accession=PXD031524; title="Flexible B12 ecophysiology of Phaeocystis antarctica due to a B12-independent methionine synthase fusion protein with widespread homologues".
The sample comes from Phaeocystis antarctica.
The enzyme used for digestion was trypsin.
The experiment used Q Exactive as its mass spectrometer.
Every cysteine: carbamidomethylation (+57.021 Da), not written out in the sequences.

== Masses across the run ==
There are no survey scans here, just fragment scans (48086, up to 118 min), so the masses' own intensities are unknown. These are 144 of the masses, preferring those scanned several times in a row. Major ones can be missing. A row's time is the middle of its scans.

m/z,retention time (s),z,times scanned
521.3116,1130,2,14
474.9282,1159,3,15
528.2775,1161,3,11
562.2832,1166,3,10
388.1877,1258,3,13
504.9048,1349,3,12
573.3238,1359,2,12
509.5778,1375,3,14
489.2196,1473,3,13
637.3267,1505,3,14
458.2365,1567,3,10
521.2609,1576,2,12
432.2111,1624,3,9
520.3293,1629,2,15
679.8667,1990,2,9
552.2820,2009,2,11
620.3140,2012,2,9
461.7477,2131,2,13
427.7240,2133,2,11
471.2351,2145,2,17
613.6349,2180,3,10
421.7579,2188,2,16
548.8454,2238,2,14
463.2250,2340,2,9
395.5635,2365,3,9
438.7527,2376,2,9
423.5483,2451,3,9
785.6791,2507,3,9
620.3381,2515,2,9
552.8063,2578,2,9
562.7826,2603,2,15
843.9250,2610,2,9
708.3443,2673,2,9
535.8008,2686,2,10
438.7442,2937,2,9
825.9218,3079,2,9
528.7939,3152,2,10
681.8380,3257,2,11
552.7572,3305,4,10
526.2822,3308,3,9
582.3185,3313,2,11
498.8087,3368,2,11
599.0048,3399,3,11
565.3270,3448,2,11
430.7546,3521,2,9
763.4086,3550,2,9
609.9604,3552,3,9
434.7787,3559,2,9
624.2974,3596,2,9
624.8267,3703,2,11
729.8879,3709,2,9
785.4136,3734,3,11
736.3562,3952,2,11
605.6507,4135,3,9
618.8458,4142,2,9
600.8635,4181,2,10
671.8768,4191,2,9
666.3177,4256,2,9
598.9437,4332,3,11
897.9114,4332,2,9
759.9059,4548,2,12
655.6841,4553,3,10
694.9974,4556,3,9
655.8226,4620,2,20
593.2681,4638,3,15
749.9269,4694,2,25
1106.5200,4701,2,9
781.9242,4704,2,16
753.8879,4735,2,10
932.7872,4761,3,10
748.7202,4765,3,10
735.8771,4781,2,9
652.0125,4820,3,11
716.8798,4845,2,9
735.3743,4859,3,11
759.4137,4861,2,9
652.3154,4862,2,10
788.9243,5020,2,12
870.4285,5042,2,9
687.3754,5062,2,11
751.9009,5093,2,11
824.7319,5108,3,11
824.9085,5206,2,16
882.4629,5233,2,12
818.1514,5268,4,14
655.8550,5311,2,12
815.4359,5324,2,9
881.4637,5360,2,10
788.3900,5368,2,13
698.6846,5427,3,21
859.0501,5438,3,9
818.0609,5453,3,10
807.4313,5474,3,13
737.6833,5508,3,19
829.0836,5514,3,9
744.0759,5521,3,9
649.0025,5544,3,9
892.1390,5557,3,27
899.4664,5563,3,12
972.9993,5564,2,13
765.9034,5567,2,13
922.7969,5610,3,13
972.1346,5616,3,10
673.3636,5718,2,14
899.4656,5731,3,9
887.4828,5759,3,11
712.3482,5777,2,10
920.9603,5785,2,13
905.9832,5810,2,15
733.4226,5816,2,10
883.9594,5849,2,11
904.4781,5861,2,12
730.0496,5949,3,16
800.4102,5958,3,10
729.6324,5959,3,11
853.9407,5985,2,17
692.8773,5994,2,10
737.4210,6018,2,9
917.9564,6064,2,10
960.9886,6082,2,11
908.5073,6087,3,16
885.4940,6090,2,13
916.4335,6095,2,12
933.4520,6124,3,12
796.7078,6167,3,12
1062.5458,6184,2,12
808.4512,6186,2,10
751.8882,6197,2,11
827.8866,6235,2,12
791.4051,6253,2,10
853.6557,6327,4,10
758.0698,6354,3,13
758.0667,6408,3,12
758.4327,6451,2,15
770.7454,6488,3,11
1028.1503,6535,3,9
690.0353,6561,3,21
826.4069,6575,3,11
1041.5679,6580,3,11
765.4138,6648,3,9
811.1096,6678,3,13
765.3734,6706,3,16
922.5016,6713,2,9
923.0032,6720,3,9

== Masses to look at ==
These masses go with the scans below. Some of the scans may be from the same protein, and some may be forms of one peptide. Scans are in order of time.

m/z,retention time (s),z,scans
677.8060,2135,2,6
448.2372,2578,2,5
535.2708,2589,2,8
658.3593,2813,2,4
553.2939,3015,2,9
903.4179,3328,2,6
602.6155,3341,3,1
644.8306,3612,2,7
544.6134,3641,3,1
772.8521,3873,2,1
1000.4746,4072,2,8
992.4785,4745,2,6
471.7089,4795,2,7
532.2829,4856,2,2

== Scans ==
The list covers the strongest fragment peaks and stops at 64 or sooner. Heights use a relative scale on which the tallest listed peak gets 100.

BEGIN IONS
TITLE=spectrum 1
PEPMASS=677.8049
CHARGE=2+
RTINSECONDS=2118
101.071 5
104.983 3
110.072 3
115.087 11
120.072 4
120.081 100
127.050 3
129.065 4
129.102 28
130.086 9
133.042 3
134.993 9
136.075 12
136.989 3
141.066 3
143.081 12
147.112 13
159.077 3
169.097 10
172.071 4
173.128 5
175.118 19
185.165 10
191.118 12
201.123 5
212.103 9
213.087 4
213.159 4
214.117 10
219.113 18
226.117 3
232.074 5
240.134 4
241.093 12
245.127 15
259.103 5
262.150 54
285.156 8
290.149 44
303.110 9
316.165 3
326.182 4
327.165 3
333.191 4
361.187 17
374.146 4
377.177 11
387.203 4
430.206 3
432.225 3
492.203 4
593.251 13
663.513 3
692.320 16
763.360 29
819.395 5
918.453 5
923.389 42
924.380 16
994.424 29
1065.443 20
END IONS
Annotated peaks:
- 175.118: y1
- 262.150: y2
- 377.177: y3
- 492.203: y4
- 593.251: y5
- 692.320: y6
- 763.360: y7
- 923.389: y8
- 994.424: y9
- 143.081: b2
- 290.149: b3
- 361.187: b4
- 432.225: b5
- 245.127: y2-17
- 115.087: a2
- 333.191: a4
- 173.128: internal VT-28
- 191.118: internal AF-28
- 201.123: internal VT
- 219.113: internal AF
- 232.074: internal AC
- 303.110: internal AAC
- 374.146: internal AACA
- 120.081: imm F
- 133.042: imm C(cam)
Best candidate: AAFAACAVTDDSR
Confidence in the match: high
Other possibilities: -
Source protein: CobW C-terminal domain-containing protein (PANT1444_LOCUS19898, A0A7S0NEY4)

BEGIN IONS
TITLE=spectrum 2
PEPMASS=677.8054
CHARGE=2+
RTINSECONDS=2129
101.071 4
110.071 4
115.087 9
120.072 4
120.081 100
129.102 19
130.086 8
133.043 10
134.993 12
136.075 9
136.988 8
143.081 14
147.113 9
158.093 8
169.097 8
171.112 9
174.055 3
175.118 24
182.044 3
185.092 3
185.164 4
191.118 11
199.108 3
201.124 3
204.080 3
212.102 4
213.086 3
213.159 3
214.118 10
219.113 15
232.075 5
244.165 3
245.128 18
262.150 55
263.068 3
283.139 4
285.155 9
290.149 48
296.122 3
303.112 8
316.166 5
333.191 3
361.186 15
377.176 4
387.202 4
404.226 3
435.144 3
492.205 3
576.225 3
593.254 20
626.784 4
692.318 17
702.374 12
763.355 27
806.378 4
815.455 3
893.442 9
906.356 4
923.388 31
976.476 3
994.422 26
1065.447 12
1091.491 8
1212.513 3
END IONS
Same precursor as scan 1 and at about the same time. Shared peaks include scan 1's y2, y3, y4, y5, y6, y7, y8 and y9.
Annotated peaks:
- 175.118: y1
- 262.150: y2
- 377.176: y3
- 492.205: y4
- 593.254: y5
- 692.318: y6
- 763.355: y7
- 923.388: y8
- 994.422: y9
- 143.081: b2
- 290.149: b3
- 361.186: b4
- 158.093: y1-17
- 576.225: y5-17
- 906.356: y8-17
- 115.087: a2
- 333.191: a4
- 171.112: internal AV
- 191.118: internal AF-28
- 201.124: internal VT
- 204.080: internal AC-28
- 219.113: internal AF
- 232.075: internal AC
- 303.112: internal AAC
- 120.081: imm F
- 133.043: imm C(cam)
Best candidate: AAFAACAVTDDSR
Confidence in the match: high
Other possibilities: -
Source protein: CobW C-terminal domain-containing protein (PANT1444_LOCUS19898, A0A7S0NEY4)

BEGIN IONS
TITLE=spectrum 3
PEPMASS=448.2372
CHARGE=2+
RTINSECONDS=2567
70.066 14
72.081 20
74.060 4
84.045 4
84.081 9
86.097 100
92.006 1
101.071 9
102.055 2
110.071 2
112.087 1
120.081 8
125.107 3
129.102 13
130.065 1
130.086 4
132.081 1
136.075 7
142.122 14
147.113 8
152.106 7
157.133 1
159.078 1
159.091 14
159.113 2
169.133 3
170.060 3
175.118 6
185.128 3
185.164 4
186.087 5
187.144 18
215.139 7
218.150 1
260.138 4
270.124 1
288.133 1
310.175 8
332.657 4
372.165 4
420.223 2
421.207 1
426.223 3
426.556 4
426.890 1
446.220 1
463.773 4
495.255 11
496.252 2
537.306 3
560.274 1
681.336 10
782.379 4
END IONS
Annotated peaks:
- 147.113: y1
- 310.175: y2
- 495.255: y4
- 681.336: y5
- 782.379: y6
- 215.139: b2
- 129.102: y1-18
- 130.086: y1-17
- 420.223: y3-18
- 421.207: y3-17
- 332.657: y5-17(2+)
- 187.144: a2
- 186.087: internal GQ
- 260.138: internal TW-28
- 270.124: internal TW-18
- 288.133: internal TW
- 372.165: internal WGQ
- 74.060: imm T
- 84.045: imm Q-17
- 84.081: imm K-17
- 86.097: imm L/I
- 101.071: imm Q
- 136.075: imm Y
- 159.091: imm W
Best candidate: LTWGQYK
Confidence in the match: high
Other possibilities: -
Source protein: VCBS repeat-containing protein (PANT1444_LOCUS16041, A0A7S0F2Q9)

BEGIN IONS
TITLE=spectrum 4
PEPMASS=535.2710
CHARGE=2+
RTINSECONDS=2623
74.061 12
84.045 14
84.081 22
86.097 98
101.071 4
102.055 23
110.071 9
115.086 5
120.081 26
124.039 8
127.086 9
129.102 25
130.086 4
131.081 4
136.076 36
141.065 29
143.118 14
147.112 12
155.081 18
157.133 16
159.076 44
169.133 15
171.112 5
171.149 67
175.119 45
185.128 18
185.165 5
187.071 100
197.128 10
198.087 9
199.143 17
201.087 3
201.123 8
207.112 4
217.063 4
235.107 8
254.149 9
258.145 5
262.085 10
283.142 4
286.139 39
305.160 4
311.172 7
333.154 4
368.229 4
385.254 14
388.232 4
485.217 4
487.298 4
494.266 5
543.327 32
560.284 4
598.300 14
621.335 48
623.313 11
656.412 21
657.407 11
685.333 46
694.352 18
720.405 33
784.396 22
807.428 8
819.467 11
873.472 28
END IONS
Annotated peaks:
- 175.119: y1
- 485.217: y3
- 598.300: y4
- 685.333: y5
- 784.396: y6
- 187.071: b2
- 286.139: b3
- 621.335: y5-64
- 720.405: y6-64
- 819.467: y7-64
- 159.076: a2
- 258.145: a3
- 84.045: imm E-18
- 86.097: imm L/I
- 102.055: imm E
- 136.076: imm Y
Best candidate: GEVVSLM[Oxidation]YR
Confidence in the match: high
Other possibilities: -
Source protein: CobW C-terminal domain-containing protein (PANT1444_LOCUS19898, A0A7S0NEY4)

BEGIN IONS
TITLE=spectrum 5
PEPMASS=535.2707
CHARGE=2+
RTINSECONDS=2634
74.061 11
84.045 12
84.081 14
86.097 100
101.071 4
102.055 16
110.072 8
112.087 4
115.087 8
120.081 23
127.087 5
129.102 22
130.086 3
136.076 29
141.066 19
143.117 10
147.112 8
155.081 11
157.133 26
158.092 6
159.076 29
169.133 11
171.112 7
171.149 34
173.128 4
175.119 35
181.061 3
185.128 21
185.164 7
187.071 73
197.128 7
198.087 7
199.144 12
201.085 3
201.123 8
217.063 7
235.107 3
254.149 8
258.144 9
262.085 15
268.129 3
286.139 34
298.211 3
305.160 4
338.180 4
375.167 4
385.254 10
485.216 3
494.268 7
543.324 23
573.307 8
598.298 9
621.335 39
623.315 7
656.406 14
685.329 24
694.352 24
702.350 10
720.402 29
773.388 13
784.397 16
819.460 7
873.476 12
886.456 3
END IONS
The same precursor as scan 4 and at about the same time. Shared peaks include scan 4's b2, b3, y1, y3, y4, y5 and y6.
Annotated peaks:
- 175.119: y1
- 338.180: y2
- 485.216: y3
- 598.298: y4
- 685.329: y5
- 784.397: y6
- 187.071: b2
- 286.139: b3
- 158.092: y1-17
- 621.335: y5-64
- 720.402: y6-64
- 268.129: b3-18
- 159.076: a2
- 258.144: a3
- 84.045: imm E-18
- 86.097: imm L/I
- 102.055: imm E
- 112.087: imm R-17
- 136.076: imm Y
Best candidate: GEVVSLM[Oxidation]YR
Confidence in the match: high
Other possibilities: -
Source protein: CobW C-terminal domain-containing protein (PANT1444_LOCUS19898, A0A7S0NEY4)
Further peaks fit a co-eluting peptide: ALLAEINNGR, 2+, precursor 535.80. Ions: b2 185.128, b3 298.211, y5 573.307, y6 702.350, y7 773.388

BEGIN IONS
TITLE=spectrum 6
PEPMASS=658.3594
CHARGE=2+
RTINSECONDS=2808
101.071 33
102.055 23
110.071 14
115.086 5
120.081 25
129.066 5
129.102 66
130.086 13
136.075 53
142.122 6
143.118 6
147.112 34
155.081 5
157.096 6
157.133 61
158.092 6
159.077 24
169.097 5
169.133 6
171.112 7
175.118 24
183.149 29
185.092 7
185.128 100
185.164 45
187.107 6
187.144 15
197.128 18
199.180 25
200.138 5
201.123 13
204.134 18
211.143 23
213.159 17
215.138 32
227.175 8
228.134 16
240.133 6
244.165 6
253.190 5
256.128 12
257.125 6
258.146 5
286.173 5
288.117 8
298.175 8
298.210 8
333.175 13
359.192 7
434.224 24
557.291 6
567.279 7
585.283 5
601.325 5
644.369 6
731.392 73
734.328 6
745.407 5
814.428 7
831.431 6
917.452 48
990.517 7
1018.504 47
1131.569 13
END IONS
Annotated peaks:
- 147.112: y1
- 333.175: y3
- 434.224: y4
- 731.392: y7
- 917.452: y9
- 1018.504: y10
- 185.128: b2
- 298.210: b3
- 129.102: y1-18
- 130.086: y1-17
- 258.146: y2-18
- 557.291: y11-18(2+)
- 157.133: a2
- 286.173: internal AIT
- 288.117: internal TGE
- 298.175: internal PSI
- 359.192: internal SITG
- 585.283: internal PSITGE
- 102.055: imm E
Best candidate: IAITGEPSITGEK
Confidence in the match: high
Other possibilities: -
Source protein: Uncharacterized protein (PANT1444_LOCUS3120, A0A7S0E5A9)

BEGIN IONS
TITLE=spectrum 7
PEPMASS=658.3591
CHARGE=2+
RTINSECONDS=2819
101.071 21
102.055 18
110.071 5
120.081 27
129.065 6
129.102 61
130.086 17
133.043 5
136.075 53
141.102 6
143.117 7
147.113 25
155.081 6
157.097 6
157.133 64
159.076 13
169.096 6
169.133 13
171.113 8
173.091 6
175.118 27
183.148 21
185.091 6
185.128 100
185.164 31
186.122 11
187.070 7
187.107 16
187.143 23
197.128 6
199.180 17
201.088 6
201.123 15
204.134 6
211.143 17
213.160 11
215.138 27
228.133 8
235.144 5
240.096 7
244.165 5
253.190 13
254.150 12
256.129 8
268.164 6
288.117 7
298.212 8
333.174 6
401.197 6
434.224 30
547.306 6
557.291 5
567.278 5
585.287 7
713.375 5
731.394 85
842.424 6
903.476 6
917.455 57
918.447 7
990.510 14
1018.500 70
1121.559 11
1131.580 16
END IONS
Same precursor as scan 6 and at about the same time. Shared peaks include scan 6's b2, b3, y1, y3, y4, y7, y9 and y10.
Annotated peaks:
- 147.113: y1
- 333.174: y3
- 434.224: y4
- 547.306: y5
- 731.394: y7
- 917.455: y9
- 1018.500: y10
- 1131.580: y11
- 185.128: b2
- 298.212: b3
- 129.102: y1-18
- 130.086: y1-17
- 713.375: y7-18
- 842.424: y8-18
- 557.291: y11-18(2+)
- 157.133: a2
- 157.097: internal PS-28
- 159.076: internal TG
- 185.091: internal PS
- 187.070: internal GE
- 187.143: internal IT-28
- 197.128: internal IT-18
- 201.123: internal SI
- 215.138: internal IT
- 288.117: internal TGE
- 585.287: internal PSITGE
- 102.055: imm E
Best candidate: IAITGEPSITGEK
Confidence in the match: high
Other possibilities: -
Source protein: Uncharacterized protein (PANT1444_LOCUS3120, A0A7S0E5A9)

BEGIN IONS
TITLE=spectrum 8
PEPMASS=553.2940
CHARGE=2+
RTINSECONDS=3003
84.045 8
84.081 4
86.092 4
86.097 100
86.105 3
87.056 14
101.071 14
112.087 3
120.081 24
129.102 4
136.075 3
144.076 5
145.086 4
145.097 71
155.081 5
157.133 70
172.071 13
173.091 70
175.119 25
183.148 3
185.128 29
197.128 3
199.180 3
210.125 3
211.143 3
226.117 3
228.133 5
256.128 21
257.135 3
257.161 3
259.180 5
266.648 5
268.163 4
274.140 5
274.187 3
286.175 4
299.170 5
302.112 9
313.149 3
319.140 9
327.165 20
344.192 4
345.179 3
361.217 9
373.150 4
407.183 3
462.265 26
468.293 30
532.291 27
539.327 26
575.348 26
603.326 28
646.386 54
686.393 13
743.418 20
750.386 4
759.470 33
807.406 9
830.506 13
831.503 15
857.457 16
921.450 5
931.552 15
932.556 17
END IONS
Annotated peaks:
- 175.119: y1
- 532.291: y4
- 603.326: y5
- 750.386: y6
- 807.406: y7
- 921.450: y8
- 185.128: b2
- 299.170: b3
- 468.293: y4-64
- 539.327: y5-64
- 686.393: y6-64
- 743.418: y7-64
- 857.457: y8-64
- 157.133: a2
- 319.140: internal NGF
- 86.097: imm L/I
- 87.056: imm N
- 112.087: imm R-17
- 120.081: imm F
Best candidate: ALNGFAPIM[Oxidation]R
Confidence in the match: high
Other possibilities: -
Source protein: CobW C-terminal domain-containing protein (PANT1444_LOCUS19898, A0A7S0NEY4)

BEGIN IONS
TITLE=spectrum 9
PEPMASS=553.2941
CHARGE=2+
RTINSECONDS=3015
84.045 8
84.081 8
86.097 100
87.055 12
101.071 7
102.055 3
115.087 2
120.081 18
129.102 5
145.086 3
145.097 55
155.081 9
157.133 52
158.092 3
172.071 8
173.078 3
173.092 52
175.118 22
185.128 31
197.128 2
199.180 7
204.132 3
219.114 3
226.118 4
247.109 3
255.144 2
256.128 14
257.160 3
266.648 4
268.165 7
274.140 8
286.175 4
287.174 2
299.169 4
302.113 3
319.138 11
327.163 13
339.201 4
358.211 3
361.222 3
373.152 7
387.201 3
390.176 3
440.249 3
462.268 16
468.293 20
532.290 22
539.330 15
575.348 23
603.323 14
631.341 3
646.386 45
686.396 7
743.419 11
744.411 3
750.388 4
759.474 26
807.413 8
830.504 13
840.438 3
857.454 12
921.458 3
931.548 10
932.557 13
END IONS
Same precursor as scan 8 and at about the same time. Shared peaks include scan 8's b2, b3, y1, y4, y5, y6, y7 and y8.
Annotated peaks:
- 175.118: y1
- 532.290: y4
- 603.323: y5
- 750.388: y6
- 807.413: y7
- 921.458: y8
- 185.128: b2
- 299.169: b3
- 158.092: y1-17
- 468.293: y4-64
- 539.330: y5-64
- 686.396: y6-64
- 743.419: y7-64
- 857.454: y8-64
- 157.133: a2
- 319.138: internal NGF
- 390.176: internal NGFA
- 86.097: imm L/I
- 87.055: imm N
- 120.081: imm F
Best candidate: ALNGFAPIM[Oxidation]R
Confidence in the match: high
Other possibilities: -
Source protein: CobW C-terminal domain-containing protein (PANT1444_LOCUS19898, A0A7S0NEY4)

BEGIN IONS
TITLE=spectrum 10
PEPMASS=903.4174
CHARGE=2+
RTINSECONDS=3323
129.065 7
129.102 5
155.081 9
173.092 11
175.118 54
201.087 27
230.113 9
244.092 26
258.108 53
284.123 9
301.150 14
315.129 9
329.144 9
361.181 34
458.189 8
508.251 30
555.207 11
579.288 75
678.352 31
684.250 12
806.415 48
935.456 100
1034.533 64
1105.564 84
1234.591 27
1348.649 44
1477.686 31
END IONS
Annotated peaks:
- 175.118: y1
- 361.181: y3
- 508.251: y4
- 579.288: y5
- 678.352: y6
- 806.415: y7
- 935.456: y8
- 1034.533: y9
- 1105.564: y10
- 1234.591: y11
- 1348.649: y12
- 1477.686: y13
- 201.087: b2
- 258.108: b3
- 329.144: b4
- 458.189: b5
- 555.207: b6-17
- 684.250: b7-17
- 173.092: a2
- 230.113: a3
- 301.150: a4
- 129.065: internal GA
- 244.092: internal EN
- 315.129: internal AEN
Best candidate: AEGAENEAVEQVAFADR
Confidence in the match: high
Other possibilities: -
Source protein: CobW C-terminal domain-containing protein (PANT1444_LOCUS19898, A0A7S0NEY4)

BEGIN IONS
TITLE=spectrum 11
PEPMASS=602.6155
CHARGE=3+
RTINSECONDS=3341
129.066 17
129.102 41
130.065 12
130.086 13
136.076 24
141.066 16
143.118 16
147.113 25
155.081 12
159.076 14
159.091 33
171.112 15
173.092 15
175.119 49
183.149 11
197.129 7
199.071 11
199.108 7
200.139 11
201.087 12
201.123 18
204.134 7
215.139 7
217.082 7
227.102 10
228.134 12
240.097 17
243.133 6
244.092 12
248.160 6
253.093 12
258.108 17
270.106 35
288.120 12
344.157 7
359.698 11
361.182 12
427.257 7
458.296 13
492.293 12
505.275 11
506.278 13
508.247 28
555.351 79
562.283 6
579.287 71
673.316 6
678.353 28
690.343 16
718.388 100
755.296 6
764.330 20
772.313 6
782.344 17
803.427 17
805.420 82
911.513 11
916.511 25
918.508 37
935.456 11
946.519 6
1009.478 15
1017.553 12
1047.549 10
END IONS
The same neutral mass as scan 10, at another charge and at about the same time. The peaks in common include that scan's b2, b3, y1, y3, y4, y5, y6 and y8.
Annotated peaks:
- 175.119: y1
- 361.182: y3
- 508.247: y4
- 579.287: y5
- 678.353: y6
- 935.456: y8
- 201.087: b2
- 258.108: b3
- 772.313: b8
- 344.157: y3-17
- 240.097: b3-18
- 173.092: a2
Best candidate: AEGAENEAVEQVAFADR
Confidence in the match: high
Other possibilities: -
Source protein: CobW C-terminal domain-containing protein (PANT1444_LOCUS19898, A0A7S0NEY4)

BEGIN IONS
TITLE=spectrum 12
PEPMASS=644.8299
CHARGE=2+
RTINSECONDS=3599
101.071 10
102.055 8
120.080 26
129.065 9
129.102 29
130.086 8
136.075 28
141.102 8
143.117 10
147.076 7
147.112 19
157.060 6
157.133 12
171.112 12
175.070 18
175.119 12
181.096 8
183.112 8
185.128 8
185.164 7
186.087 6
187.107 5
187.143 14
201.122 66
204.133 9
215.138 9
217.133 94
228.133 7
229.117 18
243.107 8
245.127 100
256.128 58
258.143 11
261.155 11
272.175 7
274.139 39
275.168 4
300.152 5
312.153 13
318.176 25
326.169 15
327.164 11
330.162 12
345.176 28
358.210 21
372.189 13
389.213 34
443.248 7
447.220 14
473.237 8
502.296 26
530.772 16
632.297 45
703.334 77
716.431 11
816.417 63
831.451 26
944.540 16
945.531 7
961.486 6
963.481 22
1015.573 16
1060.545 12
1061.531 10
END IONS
Annotated peaks:
- 147.112: y1
- 204.133: y2
- 261.155: y3
- 318.176: y4
- 447.220: y5
- 632.297: y7
- 703.334: y8
- 816.417: y9
- 963.481: y10
- 1060.545: y11
- 530.772: y11(2+)
- 229.117: b2
- 326.169: b3
- 473.237: b4
- 129.102: y1-18
- 130.086: y1-17
- 187.107: y2-17
- 201.122: a2
- 358.210: internal LPF
- 101.071: imm Q
- 102.055: imm E
- 120.080: imm F
Best candidate: DLPFIAGQEGGGK
Confidence in the match: high
Other possibilities: -
Source protein: Enoyl reductase (ER) domain-containing protein (PANT1444_LOCUS11994, A0A7S0EQV0)
Further peaks fit a co-eluting peptide: SSVAIDTIINQK, 2+, precursor 644.86. Ions: b2 175.070, b3 274.139, y2 275.168, b4 345.176, y3 389.213, y4 502.296, y6 716.431, y7 831.451, y8 944.540, y9 1015.573

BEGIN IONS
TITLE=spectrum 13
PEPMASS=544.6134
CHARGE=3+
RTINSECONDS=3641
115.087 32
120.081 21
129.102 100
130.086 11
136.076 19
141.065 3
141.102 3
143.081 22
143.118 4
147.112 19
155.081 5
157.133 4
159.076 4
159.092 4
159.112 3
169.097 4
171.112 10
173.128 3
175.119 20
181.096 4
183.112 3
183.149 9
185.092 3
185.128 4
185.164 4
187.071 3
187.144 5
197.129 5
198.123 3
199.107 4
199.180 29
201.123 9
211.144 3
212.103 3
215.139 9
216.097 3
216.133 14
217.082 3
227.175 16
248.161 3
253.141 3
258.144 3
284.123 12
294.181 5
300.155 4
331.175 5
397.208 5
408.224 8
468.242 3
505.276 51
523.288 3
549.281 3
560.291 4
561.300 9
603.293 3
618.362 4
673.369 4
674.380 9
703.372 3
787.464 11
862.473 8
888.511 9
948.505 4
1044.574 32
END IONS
Annotated peaks:
- 147.112: y1
- 294.181: y2
- 408.224: y4
- 505.276: y5
- 253.141: y5(2+)
- 618.362: y6
- 1044.574: y10
- 143.081: b2
- 129.102: y1-18
- 130.086: y1-17
- 115.087: a2
- 212.103: internal PGG
- 397.208: internal ELPG
- 120.081: imm F
Best candidate: AADDSKPSLELPGGFK
Confidence in the match: fairly high
Other possibilities: -
Source protein: Uncharacterized protein (PANT1444_LOCUS3120, A0A7S0E5A9)

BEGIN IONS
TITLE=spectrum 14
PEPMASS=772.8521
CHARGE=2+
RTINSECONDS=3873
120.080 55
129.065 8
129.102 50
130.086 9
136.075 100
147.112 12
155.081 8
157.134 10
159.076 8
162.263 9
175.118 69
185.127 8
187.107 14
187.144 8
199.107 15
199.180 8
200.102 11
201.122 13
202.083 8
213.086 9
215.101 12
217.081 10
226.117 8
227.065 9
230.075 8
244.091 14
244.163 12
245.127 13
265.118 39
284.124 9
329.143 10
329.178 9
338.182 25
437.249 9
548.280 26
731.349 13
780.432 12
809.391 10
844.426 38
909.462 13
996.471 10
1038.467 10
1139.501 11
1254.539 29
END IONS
Annotated peaks:
- 175.118: y1
- 338.182: y2
- 437.249: y3
- 731.349: y5
- 844.426: y6
- 215.101: b2
- 329.143: b3
- 780.432: y6-64
- 187.107: a2
- 202.083: internal DN-28
- 230.075: internal DN
- 244.091: internal DQ
- 120.080: imm F
- 136.075: imm Y
Best candidate: VDNDQELFM[Oxidation]VYR
Confidence in the match: fairly high
Other possibilities: -
Source protein: Ubiquitin-like domain-containing protein (PANT1444_LOCUS3775, A0A7S0E4K5)

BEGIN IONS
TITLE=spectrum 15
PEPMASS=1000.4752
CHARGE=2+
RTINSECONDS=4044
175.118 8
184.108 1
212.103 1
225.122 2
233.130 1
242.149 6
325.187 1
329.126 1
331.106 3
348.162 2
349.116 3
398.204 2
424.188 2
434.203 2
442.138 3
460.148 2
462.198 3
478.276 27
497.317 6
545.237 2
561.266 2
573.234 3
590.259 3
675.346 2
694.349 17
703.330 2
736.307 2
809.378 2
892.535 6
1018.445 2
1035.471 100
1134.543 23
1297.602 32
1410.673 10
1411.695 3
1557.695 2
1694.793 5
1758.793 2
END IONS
Annotated peaks:
- 175.118: y1
- 478.276: y4
- 694.349: y6
- 809.378: y7
- 1035.471: y9
- 1134.543: y10
- 1297.602: y11
- 1410.673: y12
- 1758.793: y16
- 242.149: b2
- 590.259: b6
- 1018.445: y9-17
- 1694.793: y16-64
- 225.122: b2-17
- 573.234: b6-17
- 349.116: internal GGSM[Oxidation]
- 424.188: internal M[Oxidation]IY
Best candidate: LQGGSM[Oxidation]IYVPEDTDGFVR
Confidence in the match: high
Other possibilities: -
Source protein: CobW C-terminal domain-containing protein (PANT1444_LOCUS19898, A0A7S0NEY4)

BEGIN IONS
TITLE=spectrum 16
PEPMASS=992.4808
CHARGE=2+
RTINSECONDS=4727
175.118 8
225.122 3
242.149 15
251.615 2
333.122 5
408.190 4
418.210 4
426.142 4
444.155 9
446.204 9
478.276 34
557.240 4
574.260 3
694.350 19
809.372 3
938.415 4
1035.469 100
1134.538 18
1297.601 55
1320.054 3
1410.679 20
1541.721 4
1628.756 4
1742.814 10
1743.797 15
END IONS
Relative to scan 15, the neutral mass is about 15.99 Da lighter. The peaks in common include scan 15's y1, y4, y6, y7, y9, y10, y11 and y12. Shifted by that mass: that scan's b6 to 574.260, y16 to 1742.814.
Annotated peaks:
- 175.118: y1
- 478.276: y4
- 694.350: y6
- 809.372: y7
- 938.415: y8
- 1035.469: y9
- 1134.538: y10
- 1297.601: y11
- 1410.679: y12
- 1541.721: y13
- 1628.756: y14
- 1742.814: y16
- 242.149: b2
- 574.260: b6
- 225.122: b2-17
- 557.240: b6-17
- 333.122: internal GGSM
Best candidate: LQGGSMIYVPEDTDGFVR
Confidence in the match: high
Other possibilities: -
Source protein: CobW C-terminal domain-containing protein (PANT1444_LOCUS19898, A0A7S0NEY4)

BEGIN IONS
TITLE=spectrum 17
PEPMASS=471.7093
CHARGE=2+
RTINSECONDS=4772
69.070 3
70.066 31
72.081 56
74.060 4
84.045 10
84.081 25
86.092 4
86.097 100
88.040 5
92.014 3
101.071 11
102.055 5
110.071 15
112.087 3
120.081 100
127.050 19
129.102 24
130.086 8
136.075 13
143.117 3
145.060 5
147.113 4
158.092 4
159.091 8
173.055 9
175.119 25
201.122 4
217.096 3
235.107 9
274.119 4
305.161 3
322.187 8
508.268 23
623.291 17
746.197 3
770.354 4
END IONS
Annotated peaks:
- 175.119: y1
- 322.187: y2
- 508.268: y3
- 623.291: y4
- 770.354: y5
- 173.055: b2
- 158.092: y1-17
- 305.161: y2-17
- 145.060: a2
- 88.040: imm D
- 112.087: imm R-17
- 120.081: imm F
- 159.091: imm W
Best candidate: GDFDWFR
Confidence in the match: high
Other possibilities: -
Source protein: Peroxisomal membrane protein MPV17 (PANT1444_LOCUS20023, A0A6T7UAW2)

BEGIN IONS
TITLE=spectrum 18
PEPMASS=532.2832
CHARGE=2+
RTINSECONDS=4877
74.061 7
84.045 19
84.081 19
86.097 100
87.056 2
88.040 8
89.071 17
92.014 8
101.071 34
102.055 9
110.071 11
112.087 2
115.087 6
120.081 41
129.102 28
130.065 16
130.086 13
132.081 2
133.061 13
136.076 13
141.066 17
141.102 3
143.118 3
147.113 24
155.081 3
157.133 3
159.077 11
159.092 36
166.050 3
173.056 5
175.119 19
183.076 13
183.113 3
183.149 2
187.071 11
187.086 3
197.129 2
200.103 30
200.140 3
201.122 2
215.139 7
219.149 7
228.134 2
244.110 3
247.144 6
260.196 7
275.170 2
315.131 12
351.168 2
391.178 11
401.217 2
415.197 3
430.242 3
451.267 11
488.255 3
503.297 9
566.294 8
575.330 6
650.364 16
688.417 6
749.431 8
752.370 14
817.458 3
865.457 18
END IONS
Annotated peaks:
- 147.113: y1
- 260.196: y2
- 503.297: y4
- 650.364: y5
- 749.431: y6
- 187.071: b2
- 315.131: b3
- 129.102: y1-18
- 130.086: y1-17
- 159.077: a2
- 391.178: internal FGW
- 84.045: imm Q-17
- 84.081: imm K-17
- 86.097: imm L/I
- 88.040: imm D
- 101.071: imm Q
- 120.081: imm F
- 159.092: imm W
Best candidate: ADQVFGWLK
Confidence in the match: high
Other possibilities: -
Source protein: Enoyl reductase (ER) domain-containing protein (PANT1444_LOCUS11994, A0A7S0EQV0)

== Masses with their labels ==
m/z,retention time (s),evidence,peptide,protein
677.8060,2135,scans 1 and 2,AAFAACAVTDDSR,CobW C-terminal domain-containing protein (A0A7S0NEY4)
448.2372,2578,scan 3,LTWGQYK,VCBS repeat-containing protein (A0A7S0F2Q9)
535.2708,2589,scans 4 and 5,GEVVSLM[Oxidation]YR,CobW C-terminal domain-containing protein (A0A7S0NEY4)
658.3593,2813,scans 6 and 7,IAITGEPSITGEK,Uncharacterized protein (A0A7S0E5A9)
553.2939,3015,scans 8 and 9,ALNGFAPIM[Oxidation]R,CobW C-terminal domain-containing protein (A0A7S0NEY4)
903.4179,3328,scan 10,AEGAENEAVEQVAFADR,CobW C-terminal domain-containing protein (A0A7S0NEY4)
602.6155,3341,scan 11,AEGAENEAVEQVAFADR,CobW C-terminal domain-containing protein (A0A7S0NEY4)
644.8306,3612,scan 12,DLPFIAGQEGGGK,Enoyl reductase (ER) domain-containing protein (A0A7S0EQV0)
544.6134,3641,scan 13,AADDSKPSLELPGGFK,Uncharacterized protein (A0A7S0E5A9)
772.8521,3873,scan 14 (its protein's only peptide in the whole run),VDNDQELFM[Oxidation]VYR,Ubiquitin-like domain-containing protein (A0A7S0E4K5) (rests on one peptide)
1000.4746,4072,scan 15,LQGGSM[Oxidation]IYVPEDTDGFVR,CobW C-terminal domain-containing protein (A0A7S0NEY4)
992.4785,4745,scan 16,LQGGSMIYVPEDTDGFVR,CobW C-terminal domain-containing protein (A0A7S0NEY4)
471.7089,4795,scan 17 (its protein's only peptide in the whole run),GDFDWFR,Peroxisomal membrane protein MPV17 (A0A6T7UAW2) (rests on one peptide)
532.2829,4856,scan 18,ADQVFGWLK,Enoyl reductase (ER) domain-containing protein (A0A7S0EQV0)

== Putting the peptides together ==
- Scans 1, 2, 4, 5, 8, 9, 10, 11, 15 and 16: 5 peptides of CobW C-terminal domain-containing protein (PANT1444_LOCUS19898, A0A7S0NEY4). These scans cover residues 9-25, 48-57, 187-199, 225-233 and 249-266 of its 268 residues.
- Scans 6, 7 and 13: 2 peptides of Uncharacterized protein (PANT1444_LOCUS3120, A0A7S0E5A9). These scans cover residues 71-83 and 122-137 of its 140 residues.
- Scans 12 and 18: 2 peptides of Enoyl reductase (ER) domain-containing protein (PANT1444_LOCUS11994, A0A7S0EQV0). These scans cover residues 17-29 and 252-260 of its 297 residues.